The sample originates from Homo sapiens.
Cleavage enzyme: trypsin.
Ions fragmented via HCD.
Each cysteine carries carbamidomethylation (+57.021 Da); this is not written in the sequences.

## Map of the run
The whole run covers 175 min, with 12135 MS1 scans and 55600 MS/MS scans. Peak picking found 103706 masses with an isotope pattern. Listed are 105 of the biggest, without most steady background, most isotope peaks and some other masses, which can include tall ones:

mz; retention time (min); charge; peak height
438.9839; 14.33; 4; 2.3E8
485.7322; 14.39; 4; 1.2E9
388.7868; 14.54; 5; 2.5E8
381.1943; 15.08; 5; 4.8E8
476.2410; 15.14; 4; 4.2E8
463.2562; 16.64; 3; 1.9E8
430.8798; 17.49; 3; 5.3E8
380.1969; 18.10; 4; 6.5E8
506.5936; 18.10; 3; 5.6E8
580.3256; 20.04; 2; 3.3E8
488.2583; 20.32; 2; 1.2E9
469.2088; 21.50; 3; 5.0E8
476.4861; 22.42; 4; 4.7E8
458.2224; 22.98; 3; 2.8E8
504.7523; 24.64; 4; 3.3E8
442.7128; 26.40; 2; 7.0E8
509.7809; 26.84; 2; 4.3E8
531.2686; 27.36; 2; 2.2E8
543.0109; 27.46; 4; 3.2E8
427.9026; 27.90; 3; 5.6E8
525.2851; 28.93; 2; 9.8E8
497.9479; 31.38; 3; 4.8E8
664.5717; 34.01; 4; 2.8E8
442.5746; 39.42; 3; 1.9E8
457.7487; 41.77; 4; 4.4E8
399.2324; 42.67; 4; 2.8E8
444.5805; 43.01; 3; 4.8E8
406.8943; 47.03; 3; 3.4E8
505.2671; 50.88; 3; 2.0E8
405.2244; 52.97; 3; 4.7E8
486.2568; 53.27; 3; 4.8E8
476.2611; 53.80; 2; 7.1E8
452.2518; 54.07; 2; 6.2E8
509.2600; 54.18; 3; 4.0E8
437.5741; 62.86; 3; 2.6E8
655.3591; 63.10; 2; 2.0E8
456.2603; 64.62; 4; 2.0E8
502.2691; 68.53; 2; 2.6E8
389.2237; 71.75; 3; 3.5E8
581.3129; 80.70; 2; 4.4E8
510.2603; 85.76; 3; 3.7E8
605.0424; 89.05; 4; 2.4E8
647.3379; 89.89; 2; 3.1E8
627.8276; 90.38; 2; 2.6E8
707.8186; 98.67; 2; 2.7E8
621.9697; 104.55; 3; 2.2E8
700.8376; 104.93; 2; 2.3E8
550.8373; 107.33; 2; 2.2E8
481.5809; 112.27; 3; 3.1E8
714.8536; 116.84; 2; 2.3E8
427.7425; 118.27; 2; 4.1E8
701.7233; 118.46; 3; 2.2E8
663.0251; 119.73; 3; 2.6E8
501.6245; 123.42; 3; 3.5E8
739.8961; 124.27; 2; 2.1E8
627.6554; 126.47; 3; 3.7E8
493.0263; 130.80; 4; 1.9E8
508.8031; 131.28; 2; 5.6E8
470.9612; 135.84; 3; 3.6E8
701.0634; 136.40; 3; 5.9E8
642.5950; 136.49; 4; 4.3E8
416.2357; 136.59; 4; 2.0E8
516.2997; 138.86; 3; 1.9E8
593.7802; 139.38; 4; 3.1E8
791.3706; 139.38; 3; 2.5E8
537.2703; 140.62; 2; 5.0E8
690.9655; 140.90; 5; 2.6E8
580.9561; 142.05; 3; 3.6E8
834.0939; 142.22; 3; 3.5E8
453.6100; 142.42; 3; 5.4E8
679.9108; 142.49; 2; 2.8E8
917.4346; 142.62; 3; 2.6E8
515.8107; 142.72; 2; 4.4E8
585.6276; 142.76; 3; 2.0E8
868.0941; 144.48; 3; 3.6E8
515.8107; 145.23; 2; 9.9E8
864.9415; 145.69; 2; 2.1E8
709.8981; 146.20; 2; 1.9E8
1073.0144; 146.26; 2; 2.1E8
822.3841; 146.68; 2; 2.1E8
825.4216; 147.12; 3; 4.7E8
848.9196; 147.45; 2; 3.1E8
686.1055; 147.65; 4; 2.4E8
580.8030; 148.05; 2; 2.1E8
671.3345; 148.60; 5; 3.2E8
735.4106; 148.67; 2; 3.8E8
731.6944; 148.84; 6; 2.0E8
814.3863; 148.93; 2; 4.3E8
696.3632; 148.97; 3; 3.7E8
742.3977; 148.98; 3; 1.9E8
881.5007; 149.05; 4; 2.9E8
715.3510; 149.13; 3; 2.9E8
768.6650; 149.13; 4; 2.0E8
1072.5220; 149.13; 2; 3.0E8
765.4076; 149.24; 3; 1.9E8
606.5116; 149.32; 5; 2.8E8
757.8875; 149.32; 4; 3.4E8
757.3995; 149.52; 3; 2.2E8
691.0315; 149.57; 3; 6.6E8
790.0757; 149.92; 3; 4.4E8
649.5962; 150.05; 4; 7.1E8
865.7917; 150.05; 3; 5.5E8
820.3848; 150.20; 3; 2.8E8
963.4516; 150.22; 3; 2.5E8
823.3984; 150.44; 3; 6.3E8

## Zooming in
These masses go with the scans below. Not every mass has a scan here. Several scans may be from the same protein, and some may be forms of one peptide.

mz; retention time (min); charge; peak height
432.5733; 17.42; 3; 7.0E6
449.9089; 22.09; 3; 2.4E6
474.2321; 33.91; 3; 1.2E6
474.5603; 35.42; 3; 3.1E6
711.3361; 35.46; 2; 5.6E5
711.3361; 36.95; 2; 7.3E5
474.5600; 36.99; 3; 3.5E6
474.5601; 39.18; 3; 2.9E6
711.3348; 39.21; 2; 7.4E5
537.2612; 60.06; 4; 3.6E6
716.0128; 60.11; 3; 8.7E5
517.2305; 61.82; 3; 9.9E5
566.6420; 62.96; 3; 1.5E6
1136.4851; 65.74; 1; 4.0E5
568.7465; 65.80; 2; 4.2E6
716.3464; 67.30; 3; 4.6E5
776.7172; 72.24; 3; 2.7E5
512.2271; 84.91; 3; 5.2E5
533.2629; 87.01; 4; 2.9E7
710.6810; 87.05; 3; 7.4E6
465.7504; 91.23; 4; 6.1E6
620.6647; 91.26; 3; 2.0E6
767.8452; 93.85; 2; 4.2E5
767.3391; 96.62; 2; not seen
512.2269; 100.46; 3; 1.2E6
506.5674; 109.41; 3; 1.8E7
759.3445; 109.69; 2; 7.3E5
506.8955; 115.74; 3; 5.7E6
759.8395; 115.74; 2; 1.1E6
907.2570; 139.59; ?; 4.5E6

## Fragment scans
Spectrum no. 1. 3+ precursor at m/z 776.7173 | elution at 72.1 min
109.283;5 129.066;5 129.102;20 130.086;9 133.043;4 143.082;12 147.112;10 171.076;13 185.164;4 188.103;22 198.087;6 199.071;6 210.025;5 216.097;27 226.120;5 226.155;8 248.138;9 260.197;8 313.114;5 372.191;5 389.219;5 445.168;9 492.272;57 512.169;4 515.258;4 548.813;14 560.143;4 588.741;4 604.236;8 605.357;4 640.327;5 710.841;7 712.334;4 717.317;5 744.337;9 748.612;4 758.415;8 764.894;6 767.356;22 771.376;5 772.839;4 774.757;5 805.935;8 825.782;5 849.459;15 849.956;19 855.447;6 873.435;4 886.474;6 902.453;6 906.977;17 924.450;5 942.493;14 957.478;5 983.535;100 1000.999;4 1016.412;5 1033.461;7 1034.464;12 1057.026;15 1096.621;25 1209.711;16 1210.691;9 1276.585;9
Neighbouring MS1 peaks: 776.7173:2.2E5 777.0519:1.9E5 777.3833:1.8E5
ID: NTNDAN[+0.9840]SCQIIIPQNQVNRK (probable, 95%)
Peaks accounted for: 129.102 (y1-H2O); 130.086 (y1-NH3); 133.043 (imm C(cam)); 147.112 (y1); 188.103 (a2); 198.087 (b2-H2O); 199.071 (b2-NH3); 216.097 (b2); 226.120 (PQ internal); 313.114 (b3-NH3); 445.168 (b4); 492.272 (y8^2); 548.813 (y9^2); 605.357 (y10^2); 805.935 (y13^2); 849.459 (y14^2); 849.956 (y14^2 iso1); 886.474 (y7); 906.977 (y15^2); 942.493 (y16^2); 983.535 (y8); 1057.026 (y18^2); 1096.621 (y9); 1209.711 (y10)

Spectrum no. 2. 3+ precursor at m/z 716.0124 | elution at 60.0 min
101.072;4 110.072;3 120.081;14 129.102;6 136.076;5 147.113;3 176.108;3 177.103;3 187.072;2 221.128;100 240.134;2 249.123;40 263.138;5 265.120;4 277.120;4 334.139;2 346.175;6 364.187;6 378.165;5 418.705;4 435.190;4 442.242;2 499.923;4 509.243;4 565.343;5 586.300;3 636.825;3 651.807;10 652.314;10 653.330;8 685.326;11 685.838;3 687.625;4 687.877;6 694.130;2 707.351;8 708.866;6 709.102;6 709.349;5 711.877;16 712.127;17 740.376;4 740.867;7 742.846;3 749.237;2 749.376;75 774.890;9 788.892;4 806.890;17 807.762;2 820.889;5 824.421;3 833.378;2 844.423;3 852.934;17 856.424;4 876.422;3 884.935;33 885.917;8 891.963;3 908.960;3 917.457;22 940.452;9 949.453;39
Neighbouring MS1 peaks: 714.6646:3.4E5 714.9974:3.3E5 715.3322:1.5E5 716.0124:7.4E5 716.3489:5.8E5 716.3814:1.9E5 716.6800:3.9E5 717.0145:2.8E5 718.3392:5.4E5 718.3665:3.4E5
ID: TFEGVDPQTTSM[+15.9949]RDVYRK (confident, 99%)
Peaks accounted for: 101.072 (imm Q); 120.081 (imm F); 129.102 (y1-H2O); 136.076 (imm Y); 147.113 (y1); 187.072 (EG internal); 221.128 (a2); 249.123 (b2); 263.138 (VY internal); 277.120 (FE internal); 334.139 (FEG internal); 378.165 (b3); 435.190 (b4); 565.343 (y4); 586.300 (y9^2); 636.825 (y10^2); 740.376 (y12-H2O^2); 740.867 (y12-NH3^2); 749.376 (y12^2); 774.890 (y13-CH4SO^2); 806.890 (y13^2); 824.421 (y14-CH4SO^2); 852.934 (y15-CH4SO^2); 856.424 (y14^2); 876.422 (y15-NH3^2); 884.935 (y15^2); 917.457 (y16-CH4SO^2); 940.452 (y16-H2O^2); 949.453 (y16^2)

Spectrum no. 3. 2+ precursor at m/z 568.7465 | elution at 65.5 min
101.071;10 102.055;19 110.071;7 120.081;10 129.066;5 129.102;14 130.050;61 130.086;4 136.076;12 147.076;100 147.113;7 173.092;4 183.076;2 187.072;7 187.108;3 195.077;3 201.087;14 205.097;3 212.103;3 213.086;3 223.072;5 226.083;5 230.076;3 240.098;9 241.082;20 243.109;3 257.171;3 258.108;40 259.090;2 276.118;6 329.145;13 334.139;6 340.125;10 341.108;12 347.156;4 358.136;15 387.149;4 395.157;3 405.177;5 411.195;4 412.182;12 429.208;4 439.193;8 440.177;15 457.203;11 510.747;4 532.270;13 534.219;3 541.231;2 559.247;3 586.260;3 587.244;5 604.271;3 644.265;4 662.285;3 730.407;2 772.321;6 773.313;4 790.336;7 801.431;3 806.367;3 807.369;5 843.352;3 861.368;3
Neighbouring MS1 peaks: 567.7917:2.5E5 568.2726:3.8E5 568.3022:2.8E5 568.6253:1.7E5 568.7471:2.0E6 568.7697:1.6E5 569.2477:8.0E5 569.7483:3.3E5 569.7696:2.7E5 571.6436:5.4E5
ID: QNDVFGEAEQ (confident, 99%)
Peaks accounted for: 101.071 (a1); 102.055 (imm E); 120.081 (imm F); 129.066 (y1-H2O); 130.050 (y1-NH3); 147.076 (y1); 173.092 (EA-CO internal); 183.076 (EA-H2O internal); 187.072 (GE internal); 201.087 (EA internal); 205.097 (FG internal); 226.083 (b2-NH3); 230.076 (ND internal); 243.109 (b2); 258.108 (y2-H2O); 259.090 (y2-NH3); 276.118 (y2); 329.145 (y3-H2O); 334.139 (FGE internal); 340.125 (b3-H2O); 341.108 (b3-NH3); 347.156 (y3); 358.136 (b3); 387.149 (GEAE internal); 405.177 (FGEA internal); 429.208 (a4); 439.193 (b4-H2O); 440.177 (b4-NH3); 457.203 (b4); 586.260 (b5-H2O); 587.244 (b5-NH3); 604.271 (b5); 644.265 (b6-NH3); 772.321 (b7-H2O); 773.313 (b7-NH3); 790.336 (b7); 861.368 (b8)

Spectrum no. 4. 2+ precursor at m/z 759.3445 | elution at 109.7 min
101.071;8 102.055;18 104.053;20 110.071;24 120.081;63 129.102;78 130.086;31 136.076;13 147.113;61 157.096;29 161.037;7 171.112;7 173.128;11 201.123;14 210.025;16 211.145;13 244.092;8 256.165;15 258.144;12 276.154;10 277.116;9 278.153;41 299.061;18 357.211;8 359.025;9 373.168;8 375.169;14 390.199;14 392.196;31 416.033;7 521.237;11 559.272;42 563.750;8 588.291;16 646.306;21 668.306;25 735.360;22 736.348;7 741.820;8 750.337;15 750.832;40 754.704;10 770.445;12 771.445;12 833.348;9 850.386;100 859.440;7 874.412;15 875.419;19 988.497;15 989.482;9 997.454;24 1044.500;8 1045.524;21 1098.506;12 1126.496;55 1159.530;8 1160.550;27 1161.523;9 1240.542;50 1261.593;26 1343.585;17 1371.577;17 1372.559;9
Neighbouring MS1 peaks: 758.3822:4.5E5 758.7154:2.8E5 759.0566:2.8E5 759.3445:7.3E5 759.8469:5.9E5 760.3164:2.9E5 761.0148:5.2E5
ID: RMAGTAFDFENMK (confident, 99%)
Peaks accounted for: 102.055 (imm E); 104.053 (imm M); 120.081 (imm F); 129.102 (y1-H2O); 130.086 (y1-NH3); 147.113 (y1); 244.092 (EN internal); 277.116 (FE internal); 278.153 (y2); 375.169 (y3-NH3); 392.196 (y3); 521.237 (y4); 563.750 (b10^2); 588.291 (b6); 668.306 (y5); 735.360 (b7); 750.337 (prec-H2O^2); 750.832 (prec-NH3^2); 850.386 (b8); 997.454 (b9); 1098.506 (a10); 1126.496 (b10); 1240.542 (b11); 1343.585 (y12-H2O); 1371.577 (b12)

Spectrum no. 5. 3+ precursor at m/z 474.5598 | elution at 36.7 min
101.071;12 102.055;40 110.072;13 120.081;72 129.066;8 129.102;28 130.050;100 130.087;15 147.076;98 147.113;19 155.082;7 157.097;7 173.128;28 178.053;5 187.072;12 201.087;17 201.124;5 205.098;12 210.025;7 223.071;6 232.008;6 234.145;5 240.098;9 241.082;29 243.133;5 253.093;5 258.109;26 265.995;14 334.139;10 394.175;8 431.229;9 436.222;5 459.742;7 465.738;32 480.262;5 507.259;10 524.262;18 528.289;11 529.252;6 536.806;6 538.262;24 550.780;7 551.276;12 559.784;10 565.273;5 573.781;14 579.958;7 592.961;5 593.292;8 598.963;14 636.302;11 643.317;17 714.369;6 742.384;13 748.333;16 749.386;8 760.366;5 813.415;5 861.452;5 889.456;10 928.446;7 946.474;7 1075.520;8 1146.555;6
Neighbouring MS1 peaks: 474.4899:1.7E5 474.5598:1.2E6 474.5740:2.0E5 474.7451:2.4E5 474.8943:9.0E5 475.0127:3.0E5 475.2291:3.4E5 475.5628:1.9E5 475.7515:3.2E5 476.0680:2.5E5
Relative to scan 3, this peptide measures about 285.18 Da heavier. Recurring here: that scan's y1. Moved by the same mass: scan 3's b2 to 528.289 (b4 here), b3 to 643.317 (b5 here), b4 to 742.384 (b6 here), b5 to 889.456 (b7 here), b7 to 1075.520 (b9 here).
ID: RKQN[+0.9840]DVFGEAEQ (probable, 85%) or RKQ[+0.9840]NDVFGEAEQ (unlikely, 10%)
The peaks do not settle the modification site.
Peaks accounted for, assuming the first: 101.071 (imm Q); 102.055 (imm E); 120.081 (imm F); 129.066 (y1-H2O); 130.050 (y1-NH3); 147.076 (y1); 187.072 (GE internal); 201.087 (EA internal); 205.098 (FG internal); 258.109 (y2-H2O); 334.139 (FGE internal); 436.222 (b7-H2O^2); 528.289 (b4); 529.252 (b9-H2O^2); 538.262 (b9^2); 565.273 (b10-NH3^2); 573.781 (b10^2); 643.317 (b5); 742.384 (b6); 861.452 (a7); 889.456 (b7); 946.474 (b8); 1075.520 (b9); 1146.555 (b10)

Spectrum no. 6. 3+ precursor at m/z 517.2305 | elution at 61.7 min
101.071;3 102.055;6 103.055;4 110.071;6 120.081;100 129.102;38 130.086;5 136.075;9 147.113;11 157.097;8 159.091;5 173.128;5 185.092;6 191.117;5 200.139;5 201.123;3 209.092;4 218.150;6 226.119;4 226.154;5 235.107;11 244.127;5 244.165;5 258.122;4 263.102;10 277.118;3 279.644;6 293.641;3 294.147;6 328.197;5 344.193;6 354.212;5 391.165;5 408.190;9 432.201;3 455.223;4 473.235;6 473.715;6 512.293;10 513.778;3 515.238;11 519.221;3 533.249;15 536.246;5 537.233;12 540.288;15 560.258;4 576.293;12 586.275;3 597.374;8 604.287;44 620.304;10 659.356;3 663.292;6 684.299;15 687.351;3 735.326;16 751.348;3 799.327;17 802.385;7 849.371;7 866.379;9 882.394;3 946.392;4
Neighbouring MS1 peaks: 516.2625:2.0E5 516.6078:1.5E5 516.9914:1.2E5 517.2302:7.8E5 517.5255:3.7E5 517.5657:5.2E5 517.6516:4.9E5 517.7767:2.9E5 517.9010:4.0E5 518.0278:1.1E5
ID: RM[+15.9949]AGTAFDFENM[+15.9949]K (confident, 99%)
Peaks accounted for: 102.055 (imm E); 120.081 (imm F); 129.102 (y1-H2O); 130.086 (y1-NH3); 147.113 (y1); 235.107 (FD-CO internal); 258.122 (b5-H2O^2); 263.102 (FD internal); 277.118 (y2-NH3); 293.641 (b6-H2O^2); 294.147 (y2); 344.193 (y3-CH4SO); 391.165 (y3-NH3); 408.190 (y3); 432.201 (b4); 473.235 (y4-CH4SO); 515.238 (b5-H2O); 519.221 (y4-H2O); 533.249 (b5); 537.233 (y4); 540.288 (b6-CH4SO); 576.293 (a6); 586.275 (b6-H2O); 604.287 (b6); 620.304 (y5-CH4SO); 684.299 (y5); 687.351 (b7-CH4SO); 735.326 (y6-CH4SO); 751.348 (b7); 799.327 (y6); 802.385 (b8-CH4SO); 866.379 (b8); 882.394 (y7-CH4SO); 946.392 (y7)

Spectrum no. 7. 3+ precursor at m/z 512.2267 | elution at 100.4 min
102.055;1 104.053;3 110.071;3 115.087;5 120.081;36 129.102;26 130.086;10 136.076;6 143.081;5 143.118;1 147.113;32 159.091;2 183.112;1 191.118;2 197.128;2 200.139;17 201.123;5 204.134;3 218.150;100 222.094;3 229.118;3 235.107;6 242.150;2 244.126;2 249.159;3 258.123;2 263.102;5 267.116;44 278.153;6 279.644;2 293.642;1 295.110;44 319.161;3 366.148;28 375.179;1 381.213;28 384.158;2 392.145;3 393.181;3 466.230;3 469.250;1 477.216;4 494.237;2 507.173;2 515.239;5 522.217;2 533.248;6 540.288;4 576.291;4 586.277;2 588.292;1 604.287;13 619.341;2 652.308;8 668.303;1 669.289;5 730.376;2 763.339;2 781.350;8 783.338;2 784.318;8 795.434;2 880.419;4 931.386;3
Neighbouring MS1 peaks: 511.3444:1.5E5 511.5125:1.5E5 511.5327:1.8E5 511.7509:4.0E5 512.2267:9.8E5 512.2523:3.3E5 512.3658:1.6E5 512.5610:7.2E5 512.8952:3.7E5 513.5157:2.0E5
Relative to scan 6, this peptide measures about 15.01 Da lighter. Shared peaks include scan 6's b5, b6 and y1. Shifted by that mass: that scan's y3 to 393.181, y4 to 522.217, y5 to 669.289, y6 to 784.318, y7 to 931.386.
ID: RM[+15.9949]AGTAFDFEN[+0.9840]MK (confident, 99%)
Peaks accounted for: 102.055 (imm E); 104.053 (imm M); 120.081 (imm F); 129.102 (y1-H2O); 130.086 (y1-NH3); 147.113 (y1); 258.123 (b5-H2O^2); 278.153 (y2); 293.642 (b6-H2O^2); 375.179 (b3); 392.145 (DFE internal); 393.181 (y3); 469.250 (b5-CH4SO); 507.173 (DFEN[+0.9840] internal); 515.239 (b5-H2O); 522.217 (y4); 533.248 (b5); 540.288 (b6-CH4SO); 576.291 (a6); 586.277 (b6-H2O); 604.287 (b6); 669.289 (y5); 784.318 (y6); 931.386 (y7)

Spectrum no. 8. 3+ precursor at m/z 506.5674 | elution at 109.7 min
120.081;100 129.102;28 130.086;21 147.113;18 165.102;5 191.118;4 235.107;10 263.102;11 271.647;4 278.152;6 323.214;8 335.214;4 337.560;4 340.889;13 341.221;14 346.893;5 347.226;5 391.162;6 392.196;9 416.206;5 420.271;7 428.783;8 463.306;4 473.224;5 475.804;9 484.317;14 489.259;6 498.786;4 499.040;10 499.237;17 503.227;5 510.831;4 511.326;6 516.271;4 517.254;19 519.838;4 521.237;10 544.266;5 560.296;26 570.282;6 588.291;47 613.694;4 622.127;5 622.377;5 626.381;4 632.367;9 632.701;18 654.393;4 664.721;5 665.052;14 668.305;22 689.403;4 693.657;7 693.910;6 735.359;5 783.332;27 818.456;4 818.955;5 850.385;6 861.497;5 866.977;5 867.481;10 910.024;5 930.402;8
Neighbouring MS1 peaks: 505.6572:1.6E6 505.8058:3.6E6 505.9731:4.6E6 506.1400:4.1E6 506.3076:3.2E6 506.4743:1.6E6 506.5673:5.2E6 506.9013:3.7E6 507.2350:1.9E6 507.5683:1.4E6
The same neutral mass as scan 4, at another charge and at about the same time. Recurring here: scan 4's b6, b7, b8, y1, y2, y3, y4 and y5.
ID: RMAGTAFDFENMK (confident, 99%)
Peaks accounted for: 120.081 (imm F); 129.102 (y1-H2O); 130.086 (y1-NH3); 147.113 (y1); 235.107 (FD-CO internal); 263.102 (FD internal); 278.152 (y2); 391.162 (FEN internal); 392.196 (y3); 416.206 (b4); 489.259 (a5); 503.227 (y4-H2O); 517.254 (b5); 521.237 (y4); 560.296 (a6); 570.282 (b6-H2O); 588.291 (b6); 668.305 (y5); 735.359 (b7); 783.332 (y6); 850.385 (b8); 930.402 (y7)

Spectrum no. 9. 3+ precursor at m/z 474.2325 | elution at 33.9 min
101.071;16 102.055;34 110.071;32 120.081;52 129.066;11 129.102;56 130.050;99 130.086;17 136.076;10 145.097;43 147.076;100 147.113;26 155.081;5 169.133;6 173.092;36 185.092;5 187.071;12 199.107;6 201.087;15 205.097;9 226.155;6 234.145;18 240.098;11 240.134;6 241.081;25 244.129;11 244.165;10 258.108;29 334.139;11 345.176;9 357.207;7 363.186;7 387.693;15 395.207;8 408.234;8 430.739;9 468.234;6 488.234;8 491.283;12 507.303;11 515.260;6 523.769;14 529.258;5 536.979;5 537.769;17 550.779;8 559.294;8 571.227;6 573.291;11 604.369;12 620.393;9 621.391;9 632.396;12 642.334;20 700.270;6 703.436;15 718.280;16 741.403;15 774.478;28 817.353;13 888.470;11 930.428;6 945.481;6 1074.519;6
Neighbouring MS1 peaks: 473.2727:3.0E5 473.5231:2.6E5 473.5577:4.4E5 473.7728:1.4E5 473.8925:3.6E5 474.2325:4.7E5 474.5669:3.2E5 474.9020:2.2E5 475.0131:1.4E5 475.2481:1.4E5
Relative to scan 5, the neutral mass is about 0.98 Da lighter. Recurring here: scan 5's y1. Shifted by that mass: scan 5's b5 to 642.334, b6 to 741.403, b7 to 888.470, b8 to 945.481, b9 to 1074.519.
ID: RKQNDVFGEAEQ (confident, 99%)
Peaks accounted for: 101.071 (imm Q); 102.055 (imm E); 120.081 (imm F); 129.066 (y1-H2O); 130.050 (y1-NH3); 147.076 (y1); 258.108 (y2-H2O); 334.139 (FGE internal); 468.234 (prec-H2O^3); 529.258 (b9-NH3^2); 537.769 (b9^2); 573.291 (b10^2); 642.334 (b5); 741.403 (b6); 888.470 (b7); 945.481 (b8); 1074.519 (b9)

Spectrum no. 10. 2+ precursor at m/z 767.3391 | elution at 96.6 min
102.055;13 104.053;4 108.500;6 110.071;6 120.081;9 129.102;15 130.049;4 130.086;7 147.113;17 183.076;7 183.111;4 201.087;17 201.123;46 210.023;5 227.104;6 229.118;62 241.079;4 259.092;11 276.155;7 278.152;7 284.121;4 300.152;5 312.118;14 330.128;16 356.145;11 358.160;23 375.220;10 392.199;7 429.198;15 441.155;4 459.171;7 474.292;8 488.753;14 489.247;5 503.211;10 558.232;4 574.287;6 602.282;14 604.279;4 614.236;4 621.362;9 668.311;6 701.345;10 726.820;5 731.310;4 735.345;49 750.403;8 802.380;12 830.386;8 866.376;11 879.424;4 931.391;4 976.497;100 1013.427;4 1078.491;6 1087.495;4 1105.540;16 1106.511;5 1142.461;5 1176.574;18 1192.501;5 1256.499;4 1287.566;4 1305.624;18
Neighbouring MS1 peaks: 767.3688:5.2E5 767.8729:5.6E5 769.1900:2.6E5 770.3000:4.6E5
Compared with scan 6, the neutral mass is about 16.01 Da lighter. The peaks in common include scan 6's b6, b8 and y1.
ID: RM[+15.9949]AGTAFDFENMK (probable, 90%)
Peaks accounted for: 102.055 (imm E); 104.053 (imm M); 120.081 (imm F); 129.102 (y1-H2O); 130.086 (y1-NH3); 147.113 (y1); 278.152 (y2); 358.160 (b3-NH3); 392.199 (y3); 604.279 (b6); 668.311 (y5); 735.345 (prec-CH4SO^2); 802.380 (b8-CH4SO); 866.376 (b8); 1078.491 (b10-CH4SO); 1142.461 (y10-NH3)

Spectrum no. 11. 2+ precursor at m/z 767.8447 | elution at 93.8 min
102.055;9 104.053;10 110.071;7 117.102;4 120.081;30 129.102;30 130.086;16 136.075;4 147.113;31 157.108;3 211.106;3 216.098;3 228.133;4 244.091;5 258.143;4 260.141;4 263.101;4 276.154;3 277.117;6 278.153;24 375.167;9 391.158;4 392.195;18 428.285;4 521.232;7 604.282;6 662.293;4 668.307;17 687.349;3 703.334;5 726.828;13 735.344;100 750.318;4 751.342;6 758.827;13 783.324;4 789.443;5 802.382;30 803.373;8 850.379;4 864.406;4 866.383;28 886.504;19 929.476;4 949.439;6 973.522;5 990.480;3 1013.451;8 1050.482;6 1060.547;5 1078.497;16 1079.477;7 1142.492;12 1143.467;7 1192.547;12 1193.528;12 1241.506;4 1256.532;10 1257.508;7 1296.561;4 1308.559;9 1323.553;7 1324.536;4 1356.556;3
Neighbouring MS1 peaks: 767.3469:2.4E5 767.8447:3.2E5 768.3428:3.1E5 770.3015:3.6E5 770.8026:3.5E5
ID: RM[+15.9949]AGTAFDFENMK as its M+1 isotope (confident, 99%)
Peaks accounted for: 102.055 (imm E); 104.053 (imm M); 120.081 (imm F); 129.102 (y1-H2O); 130.086 (y1-NH3); 147.113 (y1); 260.141 (y2-H2O); 278.153 (y2); 375.167 (y3-NH3); 391.158 (FEN internal); 392.195 (y3); 521.232 (y4); 604.282 (b6); 668.307 (y5); 735.344 (prec-CH4SO^2); 751.342 (b7); 758.827 (prec-NH3^2); 783.324 (y6); 802.382 (b8-CH4SO); 866.383 (b8); 1013.451 (b9); 1078.497 (b10-CH4SO); 1142.492 (b10); 1256.532 (b11)

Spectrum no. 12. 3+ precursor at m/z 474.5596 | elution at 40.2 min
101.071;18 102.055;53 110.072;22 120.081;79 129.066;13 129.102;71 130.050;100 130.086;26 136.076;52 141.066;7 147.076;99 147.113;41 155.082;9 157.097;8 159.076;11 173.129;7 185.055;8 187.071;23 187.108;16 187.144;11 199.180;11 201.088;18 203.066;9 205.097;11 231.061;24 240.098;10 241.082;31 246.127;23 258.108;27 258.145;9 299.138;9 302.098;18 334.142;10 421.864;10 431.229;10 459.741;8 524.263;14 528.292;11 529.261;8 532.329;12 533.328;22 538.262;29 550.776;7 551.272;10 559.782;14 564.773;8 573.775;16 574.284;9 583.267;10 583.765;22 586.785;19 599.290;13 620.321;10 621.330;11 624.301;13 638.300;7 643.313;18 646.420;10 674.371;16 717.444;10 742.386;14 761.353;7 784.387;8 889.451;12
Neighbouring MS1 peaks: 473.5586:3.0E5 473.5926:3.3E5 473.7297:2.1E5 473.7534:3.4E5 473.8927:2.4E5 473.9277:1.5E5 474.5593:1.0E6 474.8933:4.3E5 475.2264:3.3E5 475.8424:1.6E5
Same precursor as scan 5, but 3 min later. Shared peaks include that scan's b4, b5, b6, b7, b9^2, b10^2 and y1.
ID: RKQN[+0.9840]DVFGEAEQ (probable, 85%) or RKQ[+0.9840]NDVFGEAEQ (unlikely, 15%)
The peaks do not settle the modification site.
Peaks accounted for, assuming the first: 101.071 (imm Q); 102.055 (imm E); 120.081 (imm F); 129.066 (y1-H2O); 130.050 (y1-NH3); 147.076 (y1); 258.108 (y2-H2O); 334.142 (FGE internal); 528.292 (b4); 529.261 (b9-H2O^2); 538.262 (b9^2); 564.773 (b10-H2O^2); 573.775 (b10^2); 638.300 (b11^2); 643.313 (b5); 742.386 (b6); 761.353 (y7-H2O); 889.451 (b7)

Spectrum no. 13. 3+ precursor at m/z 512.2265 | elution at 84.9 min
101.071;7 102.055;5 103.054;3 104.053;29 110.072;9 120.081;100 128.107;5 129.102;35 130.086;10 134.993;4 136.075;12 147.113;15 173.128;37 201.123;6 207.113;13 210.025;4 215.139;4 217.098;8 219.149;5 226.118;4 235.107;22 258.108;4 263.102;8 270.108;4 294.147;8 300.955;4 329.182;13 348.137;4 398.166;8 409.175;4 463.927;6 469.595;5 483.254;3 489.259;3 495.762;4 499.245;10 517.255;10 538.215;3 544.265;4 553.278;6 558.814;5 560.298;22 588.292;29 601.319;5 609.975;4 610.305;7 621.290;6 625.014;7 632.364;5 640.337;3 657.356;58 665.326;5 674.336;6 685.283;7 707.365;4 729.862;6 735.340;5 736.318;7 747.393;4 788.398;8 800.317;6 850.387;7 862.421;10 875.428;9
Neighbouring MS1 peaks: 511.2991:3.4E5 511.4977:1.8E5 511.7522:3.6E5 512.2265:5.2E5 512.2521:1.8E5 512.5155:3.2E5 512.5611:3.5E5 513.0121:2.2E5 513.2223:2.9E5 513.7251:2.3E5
Compared with scan 8, this peptide measures about 16.98 Da heavier. Shared peaks include that scan's b5, b6, b8 and y1. Shifted by that mass: scan 8's y3 to 409.175, y4 to 538.215, y5 to 685.283, y6 to 800.317.
ID: RMAGTAFDFEN[+0.9840]M[+15.9949]K (confident, 99%)
Peaks accounted for: 102.055 (imm E); 104.053 (imm M); 120.081 (imm F); 129.102 (y1-H2O); 130.086 (y1-NH3); 147.113 (y1); 294.147 (y2); 409.175 (y3); 489.259 (a5); 499.245 (b5-H2O); 517.255 (b5); 538.215 (y4); 560.298 (a6); 588.292 (b6); 621.290 (y5-CH4SO); 685.283 (y5); 736.318 (y6-CH4SO); 800.317 (y6); 850.387 (b8)

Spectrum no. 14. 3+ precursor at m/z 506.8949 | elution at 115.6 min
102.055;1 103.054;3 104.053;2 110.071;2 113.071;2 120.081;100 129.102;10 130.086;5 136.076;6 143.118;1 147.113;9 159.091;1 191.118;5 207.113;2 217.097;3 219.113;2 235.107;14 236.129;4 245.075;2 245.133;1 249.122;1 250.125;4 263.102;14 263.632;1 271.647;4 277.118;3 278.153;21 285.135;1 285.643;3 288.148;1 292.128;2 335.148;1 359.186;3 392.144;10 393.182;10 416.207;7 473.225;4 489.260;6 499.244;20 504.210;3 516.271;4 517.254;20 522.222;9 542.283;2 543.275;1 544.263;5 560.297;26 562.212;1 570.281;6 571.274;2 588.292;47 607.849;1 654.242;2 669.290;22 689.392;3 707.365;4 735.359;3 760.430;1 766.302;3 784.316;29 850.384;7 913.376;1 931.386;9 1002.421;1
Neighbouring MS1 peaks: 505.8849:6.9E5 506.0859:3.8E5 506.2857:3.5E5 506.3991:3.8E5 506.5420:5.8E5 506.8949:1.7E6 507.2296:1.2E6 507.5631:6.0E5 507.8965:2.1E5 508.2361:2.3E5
Against scan 8, the neutral mass is about 0.98 Da heavier. Recurring here: scan 8's b4, b5, b6, b7, b8, y1 and y2. Shifted by that mass: scan 8's y3 to 393.182, y4 to 522.222, y5 to 669.290, y6 to 784.316, y7 to 931.386.
ID: RMAGTAFDFEN[+0.9840]MK (confident, 99%)
Peaks accounted for: 102.055 (imm E); 104.053 (imm M); 120.081 (imm F); 129.102 (y1-H2O); 130.086 (y1-NH3); 147.113 (y1); 191.118 (AF-CO internal); 219.113 (AF internal); 235.107 (FD-CO internal); 245.075 (EN[+0.9840] internal); 249.122 (FE-CO internal); 250.125 (b5-H2O^2); 263.102 (FD internal); 277.118 (FE internal); 278.153 (y2); 285.643 (b6-H2O^2); 288.148 (b2); 335.148 (y5^2); 359.186 (b3); 392.144 (DFE internal); 393.182 (y3); 416.207 (b4); 489.260 (a5); 499.244 (b5-H2O); 504.210 (y4-H2O); 517.254 (b5); 522.222 (y4); 560.297 (a6); 570.281 (b6-H2O); 588.292 (b6); 669.290 (y5); 707.365 (a7); 735.359 (b7); 766.302 (y6-H2O); 784.316 (y6); 850.384 (b8); 913.376 (y7-H2O); 931.386 (y7); 1002.421 (y8)

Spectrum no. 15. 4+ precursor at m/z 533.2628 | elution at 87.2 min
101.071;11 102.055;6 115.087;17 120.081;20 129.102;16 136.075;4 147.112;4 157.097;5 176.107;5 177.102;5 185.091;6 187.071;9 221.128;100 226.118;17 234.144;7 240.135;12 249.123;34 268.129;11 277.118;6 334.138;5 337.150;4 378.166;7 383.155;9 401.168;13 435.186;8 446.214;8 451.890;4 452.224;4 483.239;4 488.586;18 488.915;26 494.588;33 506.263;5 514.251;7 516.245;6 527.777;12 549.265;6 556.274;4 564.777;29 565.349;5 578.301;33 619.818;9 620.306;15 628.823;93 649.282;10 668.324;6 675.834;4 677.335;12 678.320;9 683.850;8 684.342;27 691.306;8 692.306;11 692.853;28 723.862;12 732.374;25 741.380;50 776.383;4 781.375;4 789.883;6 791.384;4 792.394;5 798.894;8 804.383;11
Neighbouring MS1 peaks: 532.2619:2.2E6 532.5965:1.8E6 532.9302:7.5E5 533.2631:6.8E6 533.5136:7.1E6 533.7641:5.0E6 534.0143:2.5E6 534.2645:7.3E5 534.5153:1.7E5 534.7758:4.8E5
Against scan 2, the neutral mass is about 15.99 Da lighter. The peaks in common include that scan's b2, b3, b4, y1 and y4. Shifted by that mass, divided by the ion's charge: scan 2's y9^2 to 578.301, y10^2 to 628.823, y12^2 to 741.380, y13^2 to 798.894.
ID: TFEGVDPQTTSMRDVYRK (confident, 99%)
Peaks accounted for: 101.071 (imm Q); 102.055 (imm E); 120.081 (imm F); 129.102 (y1-H2O); 136.075 (imm Y); 147.112 (y1); 157.097 (GV internal); 187.071 (EG internal); 221.128 (a2); 226.118 (PQ internal); 249.123 (b2); 277.118 (FE internal); 334.138 (FEG internal); 378.166 (b3); 401.168 (EGVD internal); 435.186 (b4); 494.588 (y12^3); 516.245 (b5-H2O); 527.777 (y8^2); 565.349 (y4); 578.301 (y9^2); 619.818 (y10-H2O^2); 620.306 (y10-NH3^2); 628.823 (y10^2); 649.282 (b6); 683.850 (y11-H2O^2); 684.342 (y11-NH3^2); 692.853 (y11^2); 732.374 (y12-H2O^2); 741.380 (y12^2); 789.883 (y13-H2O^2); 798.894 (y13^2)

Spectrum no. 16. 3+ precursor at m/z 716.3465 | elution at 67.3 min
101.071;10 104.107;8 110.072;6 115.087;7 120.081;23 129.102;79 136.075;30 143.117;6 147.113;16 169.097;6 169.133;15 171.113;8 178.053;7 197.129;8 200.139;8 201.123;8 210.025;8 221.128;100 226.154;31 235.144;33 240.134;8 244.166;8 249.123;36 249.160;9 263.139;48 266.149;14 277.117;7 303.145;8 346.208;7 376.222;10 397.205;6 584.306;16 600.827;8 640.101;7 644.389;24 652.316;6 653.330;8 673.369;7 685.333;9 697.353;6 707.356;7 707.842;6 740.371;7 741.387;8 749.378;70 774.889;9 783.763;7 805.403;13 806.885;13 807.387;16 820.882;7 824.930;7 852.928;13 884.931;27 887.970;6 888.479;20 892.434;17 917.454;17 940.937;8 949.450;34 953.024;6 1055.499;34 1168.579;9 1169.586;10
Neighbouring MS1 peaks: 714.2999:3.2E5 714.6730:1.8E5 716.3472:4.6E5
ID: TFEGVDPQTTSM[+15.9949]RDVYRK as its M+1 isotope (likely, 65%) or TFEGVDP[+15.9949]QTTSMRDVYRK as its M+1 isotope (unlikely, 25%)
The peaks do not settle the modification site.
Peaks accounted for, assuming the first: 101.071 (imm Q); 120.081 (imm F); 129.102 (y1-H2O); 136.075 (imm Y); 147.113 (y1); 221.128 (a2); 249.123 (b2); 740.371 (y12-H2O^2); 749.378 (y12^2); 774.889 (y13-CH4SO^2); 806.885 (y13^2); 807.387 (y13^2 iso1); 852.928 (y15-CH4SO^2); 884.931 (y15^2); 917.454 (y16-CH4SO^2); 940.937 (y16-NH3^2); 949.450 (y16^2)

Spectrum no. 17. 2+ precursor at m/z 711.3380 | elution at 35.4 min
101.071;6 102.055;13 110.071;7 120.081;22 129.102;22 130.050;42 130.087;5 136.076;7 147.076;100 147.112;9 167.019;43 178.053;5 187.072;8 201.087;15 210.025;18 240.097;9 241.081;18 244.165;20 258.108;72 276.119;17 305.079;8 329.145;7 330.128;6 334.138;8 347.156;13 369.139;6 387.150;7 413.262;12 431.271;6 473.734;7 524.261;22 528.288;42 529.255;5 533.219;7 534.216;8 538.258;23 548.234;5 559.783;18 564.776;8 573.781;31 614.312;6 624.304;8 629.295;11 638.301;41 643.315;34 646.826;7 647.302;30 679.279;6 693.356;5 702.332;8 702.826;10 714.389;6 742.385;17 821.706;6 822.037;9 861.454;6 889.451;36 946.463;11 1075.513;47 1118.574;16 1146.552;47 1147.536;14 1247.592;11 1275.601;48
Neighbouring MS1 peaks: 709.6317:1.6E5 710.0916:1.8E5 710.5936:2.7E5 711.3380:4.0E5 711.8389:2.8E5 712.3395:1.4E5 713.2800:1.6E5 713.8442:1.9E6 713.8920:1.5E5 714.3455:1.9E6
The same neutral mass as scan 5, at another charge. The peaks in common include that scan's b6, b7, b8, b9, b9^2, b10, b10^2 and y1.
ID: RKQN[+0.9840]DVFGEAEQ (confident, 98%)
Peaks accounted for: 101.071 (imm Q); 102.055 (imm E); 120.081 (imm F); 130.050 (y1-NH3); 147.076 (y1); 187.072 (GE internal); 201.087 (EA internal); 258.108 (y2-H2O); 276.119 (y2); 329.145 (y3-H2O); 330.128 (y3-NH3); 334.138 (FGE internal); 347.156 (y3); 387.150 (GEAE internal); 413.262 (b3); 528.288 (b4); 529.255 (b9-H2O^2); 533.219 (y5); 538.258 (b9^2); 564.776 (b10-H2O^2); 573.781 (b10^2); 629.295 (b11-H2O^2); 638.301 (b11^2); 643.315 (b5); 702.332 (prec-H2O^2); 702.826 (prec-NH3^2); 714.389 (a6); 742.385 (b6); 861.454 (a7); 889.451 (b7); 946.463 (b8); 1075.513 (b9); 1146.552 (b10); 1247.592 (a11); 1275.601 (b11)

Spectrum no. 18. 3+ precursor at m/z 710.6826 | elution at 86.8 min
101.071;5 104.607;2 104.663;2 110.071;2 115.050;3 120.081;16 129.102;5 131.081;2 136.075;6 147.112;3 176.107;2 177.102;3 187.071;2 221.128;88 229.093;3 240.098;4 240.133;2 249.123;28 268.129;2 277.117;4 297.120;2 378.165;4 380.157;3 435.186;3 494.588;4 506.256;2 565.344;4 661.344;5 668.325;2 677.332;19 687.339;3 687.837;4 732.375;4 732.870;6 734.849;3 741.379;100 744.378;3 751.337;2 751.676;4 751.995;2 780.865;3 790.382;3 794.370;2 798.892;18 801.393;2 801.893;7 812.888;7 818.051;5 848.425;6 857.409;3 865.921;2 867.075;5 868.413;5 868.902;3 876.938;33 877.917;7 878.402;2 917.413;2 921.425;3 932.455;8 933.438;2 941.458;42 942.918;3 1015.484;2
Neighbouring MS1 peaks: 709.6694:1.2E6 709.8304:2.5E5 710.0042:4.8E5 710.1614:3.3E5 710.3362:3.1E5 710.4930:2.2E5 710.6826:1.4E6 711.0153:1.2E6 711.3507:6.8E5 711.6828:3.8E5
The same neutral mass as scan 15, in a different charge state and at about the same time. The peaks in common include scan 15's b2, b3, b4, y1, y4, y12^2 and y13^2.
ID: TFEGVDPQTTSMRDVYRK (probable, 90%)
Peaks accounted for: 101.071 (imm Q); 120.081 (imm F); 129.102 (y1-H2O); 136.075 (imm Y); 147.112 (y1); 187.071 (EG internal); 221.128 (a2); 249.123 (b2); 277.117 (FE internal); 378.165 (b3); 435.186 (b4); 565.344 (y4); 732.375 (y12-H2O^2); 732.870 (y12-NH3^2); 741.379 (y12^2); 790.382 (y13-NH3^2); 798.892 (y13^2); 848.425 (y14^2); 876.938 (y15^2); 932.455 (y16-H2O^2); 941.458 (y16^2)

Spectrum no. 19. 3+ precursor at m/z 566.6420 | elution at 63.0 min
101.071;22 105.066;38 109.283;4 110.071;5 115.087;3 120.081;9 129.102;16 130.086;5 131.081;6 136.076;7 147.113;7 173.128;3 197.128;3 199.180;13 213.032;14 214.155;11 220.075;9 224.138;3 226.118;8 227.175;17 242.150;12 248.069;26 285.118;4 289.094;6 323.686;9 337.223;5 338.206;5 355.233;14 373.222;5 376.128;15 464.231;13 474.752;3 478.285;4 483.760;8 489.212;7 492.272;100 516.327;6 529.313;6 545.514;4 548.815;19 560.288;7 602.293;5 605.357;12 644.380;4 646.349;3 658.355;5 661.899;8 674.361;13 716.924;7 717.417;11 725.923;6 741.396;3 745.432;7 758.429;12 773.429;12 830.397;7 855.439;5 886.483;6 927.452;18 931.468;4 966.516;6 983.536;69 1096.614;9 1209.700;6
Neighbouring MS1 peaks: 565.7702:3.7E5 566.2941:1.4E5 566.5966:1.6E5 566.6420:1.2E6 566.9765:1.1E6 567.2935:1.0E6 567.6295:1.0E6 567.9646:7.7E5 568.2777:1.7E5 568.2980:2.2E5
Relative to scan 1, this peptide measures about 630.23 Da lighter. The peaks in common include scan 1's y1, y7, y8, y8^2, y9, y9^2, y10 and y10^2.
ID: SCQIIIPQNQVNRK (confident, 99%)
Peaks accounted for: 101.071 (imm Q); 129.102 (y1-H2O); 130.086 (y1-NH3); 147.113 (y1); 199.180 (II-CO internal); 214.155 (QI-CO internal); 220.075 (a2); 226.118 (PQ internal); 227.175 (II internal); 242.150 (QI internal); 248.069 (b2); 289.094 (CQ internal); 355.233 (QII internal); 376.128 (b3); 483.760 (y8-NH3^2); 489.212 (b4); 492.272 (y8^2); 516.327 (y4); 548.815 (y9^2); 602.293 (b5); 605.357 (y10^2); 644.380 (y5); 661.899 (y11^2); 717.417 (y12-NH3^2); 725.923 (y12^2); 741.396 (y6-NH3); 758.429 (y6); 886.483 (y7); 966.516 (y8-NH3); 983.536 (y8); 1096.614 (y9); 1209.700 (y10)

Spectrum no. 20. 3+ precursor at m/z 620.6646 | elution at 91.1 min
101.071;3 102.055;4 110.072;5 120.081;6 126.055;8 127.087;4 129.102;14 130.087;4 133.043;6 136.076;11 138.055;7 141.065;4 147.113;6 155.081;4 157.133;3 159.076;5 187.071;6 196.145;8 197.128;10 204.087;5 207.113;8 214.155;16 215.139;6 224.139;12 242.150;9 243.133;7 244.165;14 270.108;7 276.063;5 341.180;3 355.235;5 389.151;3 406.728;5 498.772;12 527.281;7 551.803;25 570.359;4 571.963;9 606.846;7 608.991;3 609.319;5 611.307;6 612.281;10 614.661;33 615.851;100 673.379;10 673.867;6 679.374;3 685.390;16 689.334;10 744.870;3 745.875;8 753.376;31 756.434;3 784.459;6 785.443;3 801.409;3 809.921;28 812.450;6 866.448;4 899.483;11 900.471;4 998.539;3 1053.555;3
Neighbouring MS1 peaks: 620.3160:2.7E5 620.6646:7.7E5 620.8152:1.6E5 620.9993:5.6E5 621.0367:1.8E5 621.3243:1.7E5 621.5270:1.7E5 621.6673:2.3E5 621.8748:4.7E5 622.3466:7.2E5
ID: QLICDPSYIPDRVRK (probable, 90%)
Peaks accounted for: 101.071 (a1); 129.102 (y1-H2O); 130.087 (y1-NH3); 133.043 (imm C(cam)); 136.076 (imm Y); 147.113 (y1); 214.155 (a2); 224.139 (b2-H2O); 242.150 (b2); 276.063 (CD internal); 355.235 (b3); 389.151 (ICD internal); 606.846 (y10-H2O^2); 612.281 (b5-H2O); 614.661 (prec-H2O^3); 615.851 (y10^2); 744.870 (y12-NH3^2); 753.376 (y12^2); 801.409 (y13-NH3^2); 809.921 (y13^2)

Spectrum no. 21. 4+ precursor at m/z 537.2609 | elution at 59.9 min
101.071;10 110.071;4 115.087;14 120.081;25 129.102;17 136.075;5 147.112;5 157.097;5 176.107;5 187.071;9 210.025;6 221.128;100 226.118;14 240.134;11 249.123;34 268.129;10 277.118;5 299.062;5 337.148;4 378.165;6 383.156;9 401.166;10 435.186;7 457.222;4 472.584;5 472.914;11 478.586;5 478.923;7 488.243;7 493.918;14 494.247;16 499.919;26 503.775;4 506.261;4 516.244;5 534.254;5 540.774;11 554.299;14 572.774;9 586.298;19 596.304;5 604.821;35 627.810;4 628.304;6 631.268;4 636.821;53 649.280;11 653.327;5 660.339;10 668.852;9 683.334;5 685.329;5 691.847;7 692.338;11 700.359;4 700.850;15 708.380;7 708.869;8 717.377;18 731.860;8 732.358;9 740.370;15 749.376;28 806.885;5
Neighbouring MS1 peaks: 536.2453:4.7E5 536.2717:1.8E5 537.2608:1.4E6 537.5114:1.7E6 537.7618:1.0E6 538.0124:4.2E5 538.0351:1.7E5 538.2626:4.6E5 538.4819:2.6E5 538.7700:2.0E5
The same neutral mass as scan 2, in a different charge state and at about the same time. The peaks in common include that scan's b2, b3, b4, y1, y9^2, y10^2, y12^2 and y13^2.
ID: TFEGVDPQTTSM[+15.9949]RDVYRK (confident, 99%)
Peaks accounted for: 101.071 (imm Q); 120.081 (imm F); 129.102 (y1-H2O); 136.075 (imm Y); 147.112 (y1); 157.097 (GV internal); 187.071 (EG internal); 221.128 (a2); 226.118 (PQ internal); 249.123 (b2); 277.118 (FE internal); 378.165 (b3); 401.166 (EGVD internal); 435.186 (b4); 499.919 (y12^3); 506.261 (a5); 516.244 (b5-H2O); 534.254 (b5); 554.299 (y9-CH4SO^2); 586.298 (y9^2); 604.821 (y10-CH4SO^2); 627.810 (y10-H2O^2); 628.304 (y10-NH3^2); 631.268 (b6-H2O); 636.821 (y10^2); 649.280 (b6); 668.852 (y11-CH4SO^2); 691.847 (y11-H2O^2); 692.338 (y11-NH3^2); 700.850 (y11^2); 717.377 (y12-CH4SO^2); 740.370 (y12-H2O^2); 749.376 (y12^2); 806.885 (y13^2)

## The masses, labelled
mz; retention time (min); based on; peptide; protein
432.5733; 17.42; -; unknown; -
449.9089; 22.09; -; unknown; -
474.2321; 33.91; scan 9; RKQNDVFGEAEQ; GDI1
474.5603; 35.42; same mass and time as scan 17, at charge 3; RKQN[+0.9840]DVFGEAEQ; GDI1
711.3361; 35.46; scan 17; RKQN[+0.9840]DVFGEAEQ; GDI1
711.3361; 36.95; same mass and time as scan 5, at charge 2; RKQN[+0.9840]DVFGEAEQ (site uncertain); GDI1
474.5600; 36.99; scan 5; RKQN[+0.9840]DVFGEAEQ (site uncertain); GDI1
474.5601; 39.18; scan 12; RKQN[+0.9840]DVFGEAEQ (site uncertain); GDI1
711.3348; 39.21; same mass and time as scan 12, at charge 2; RKQN[+0.9840]DVFGEAEQ (site uncertain); GDI1
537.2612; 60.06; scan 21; TFEGVDPQTTSM[+15.9949]RDVYRK; GDI1
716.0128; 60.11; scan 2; TFEGVDPQTTSM[+15.9949]RDVYRK; GDI1
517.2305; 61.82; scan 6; RM[+15.9949]AGTAFDFENM[+15.9949]K; GDI1
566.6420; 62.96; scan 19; SCQIIIPQNQVNRK; GDI1 (or a close relative)
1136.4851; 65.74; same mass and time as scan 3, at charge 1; QNDVFGEAEQ; GDI1
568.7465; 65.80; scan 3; QNDVFGEAEQ; GDI1
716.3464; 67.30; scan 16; TFEGVDPQTTSM[+15.9949]RDVYRK as its M+1 isotope (site uncertain); GDI1
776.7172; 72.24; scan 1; NTNDAN[+0.9840]SCQIIIPQNQVNRK; GDI1 (or a close relative)
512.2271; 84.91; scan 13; RMAGTAFDFEN[+0.9840]M[+15.9949]K; GDI1
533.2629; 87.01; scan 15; TFEGVDPQTTSMRDVYRK; GDI1
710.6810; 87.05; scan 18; TFEGVDPQTTSMRDVYRK; GDI1
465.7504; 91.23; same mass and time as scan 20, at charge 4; QLICDPSYIPDRVRK; GDI1
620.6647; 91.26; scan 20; QLICDPSYIPDRVRK; GDI1
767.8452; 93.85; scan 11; RM[+15.9949]AGTAFDFENMK as its M+1 isotope; GDI1
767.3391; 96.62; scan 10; RM[+15.9949]AGTAFDFENMK; GDI1
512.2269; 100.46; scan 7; RM[+15.9949]AGTAFDFEN[+0.9840]MK; GDI1
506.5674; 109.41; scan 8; RMAGTAFDFENMK; GDI1
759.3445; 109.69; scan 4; RMAGTAFDFENMK; GDI1
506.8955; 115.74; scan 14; RMAGTAFDFEN[+0.9840]MK; GDI1
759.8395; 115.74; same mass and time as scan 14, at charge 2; RMAGTAFDFEN[+0.9840]MK; GDI1
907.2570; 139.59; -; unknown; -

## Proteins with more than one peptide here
- Scans 1, 2, 3, 4, 5, 6, 7, 8, 9, 10, 11, 12, 13, 14, 15, 16, 17, 18, 19, 20 and 21: 7 peptides of Rab GDP dissociation inhibitor alpha (GDI1, P31150). These scans cover residues 157-174, 279-293, 310-329 and 423-447 of its 447 residues. 2 of the peptides could also come from a close relative.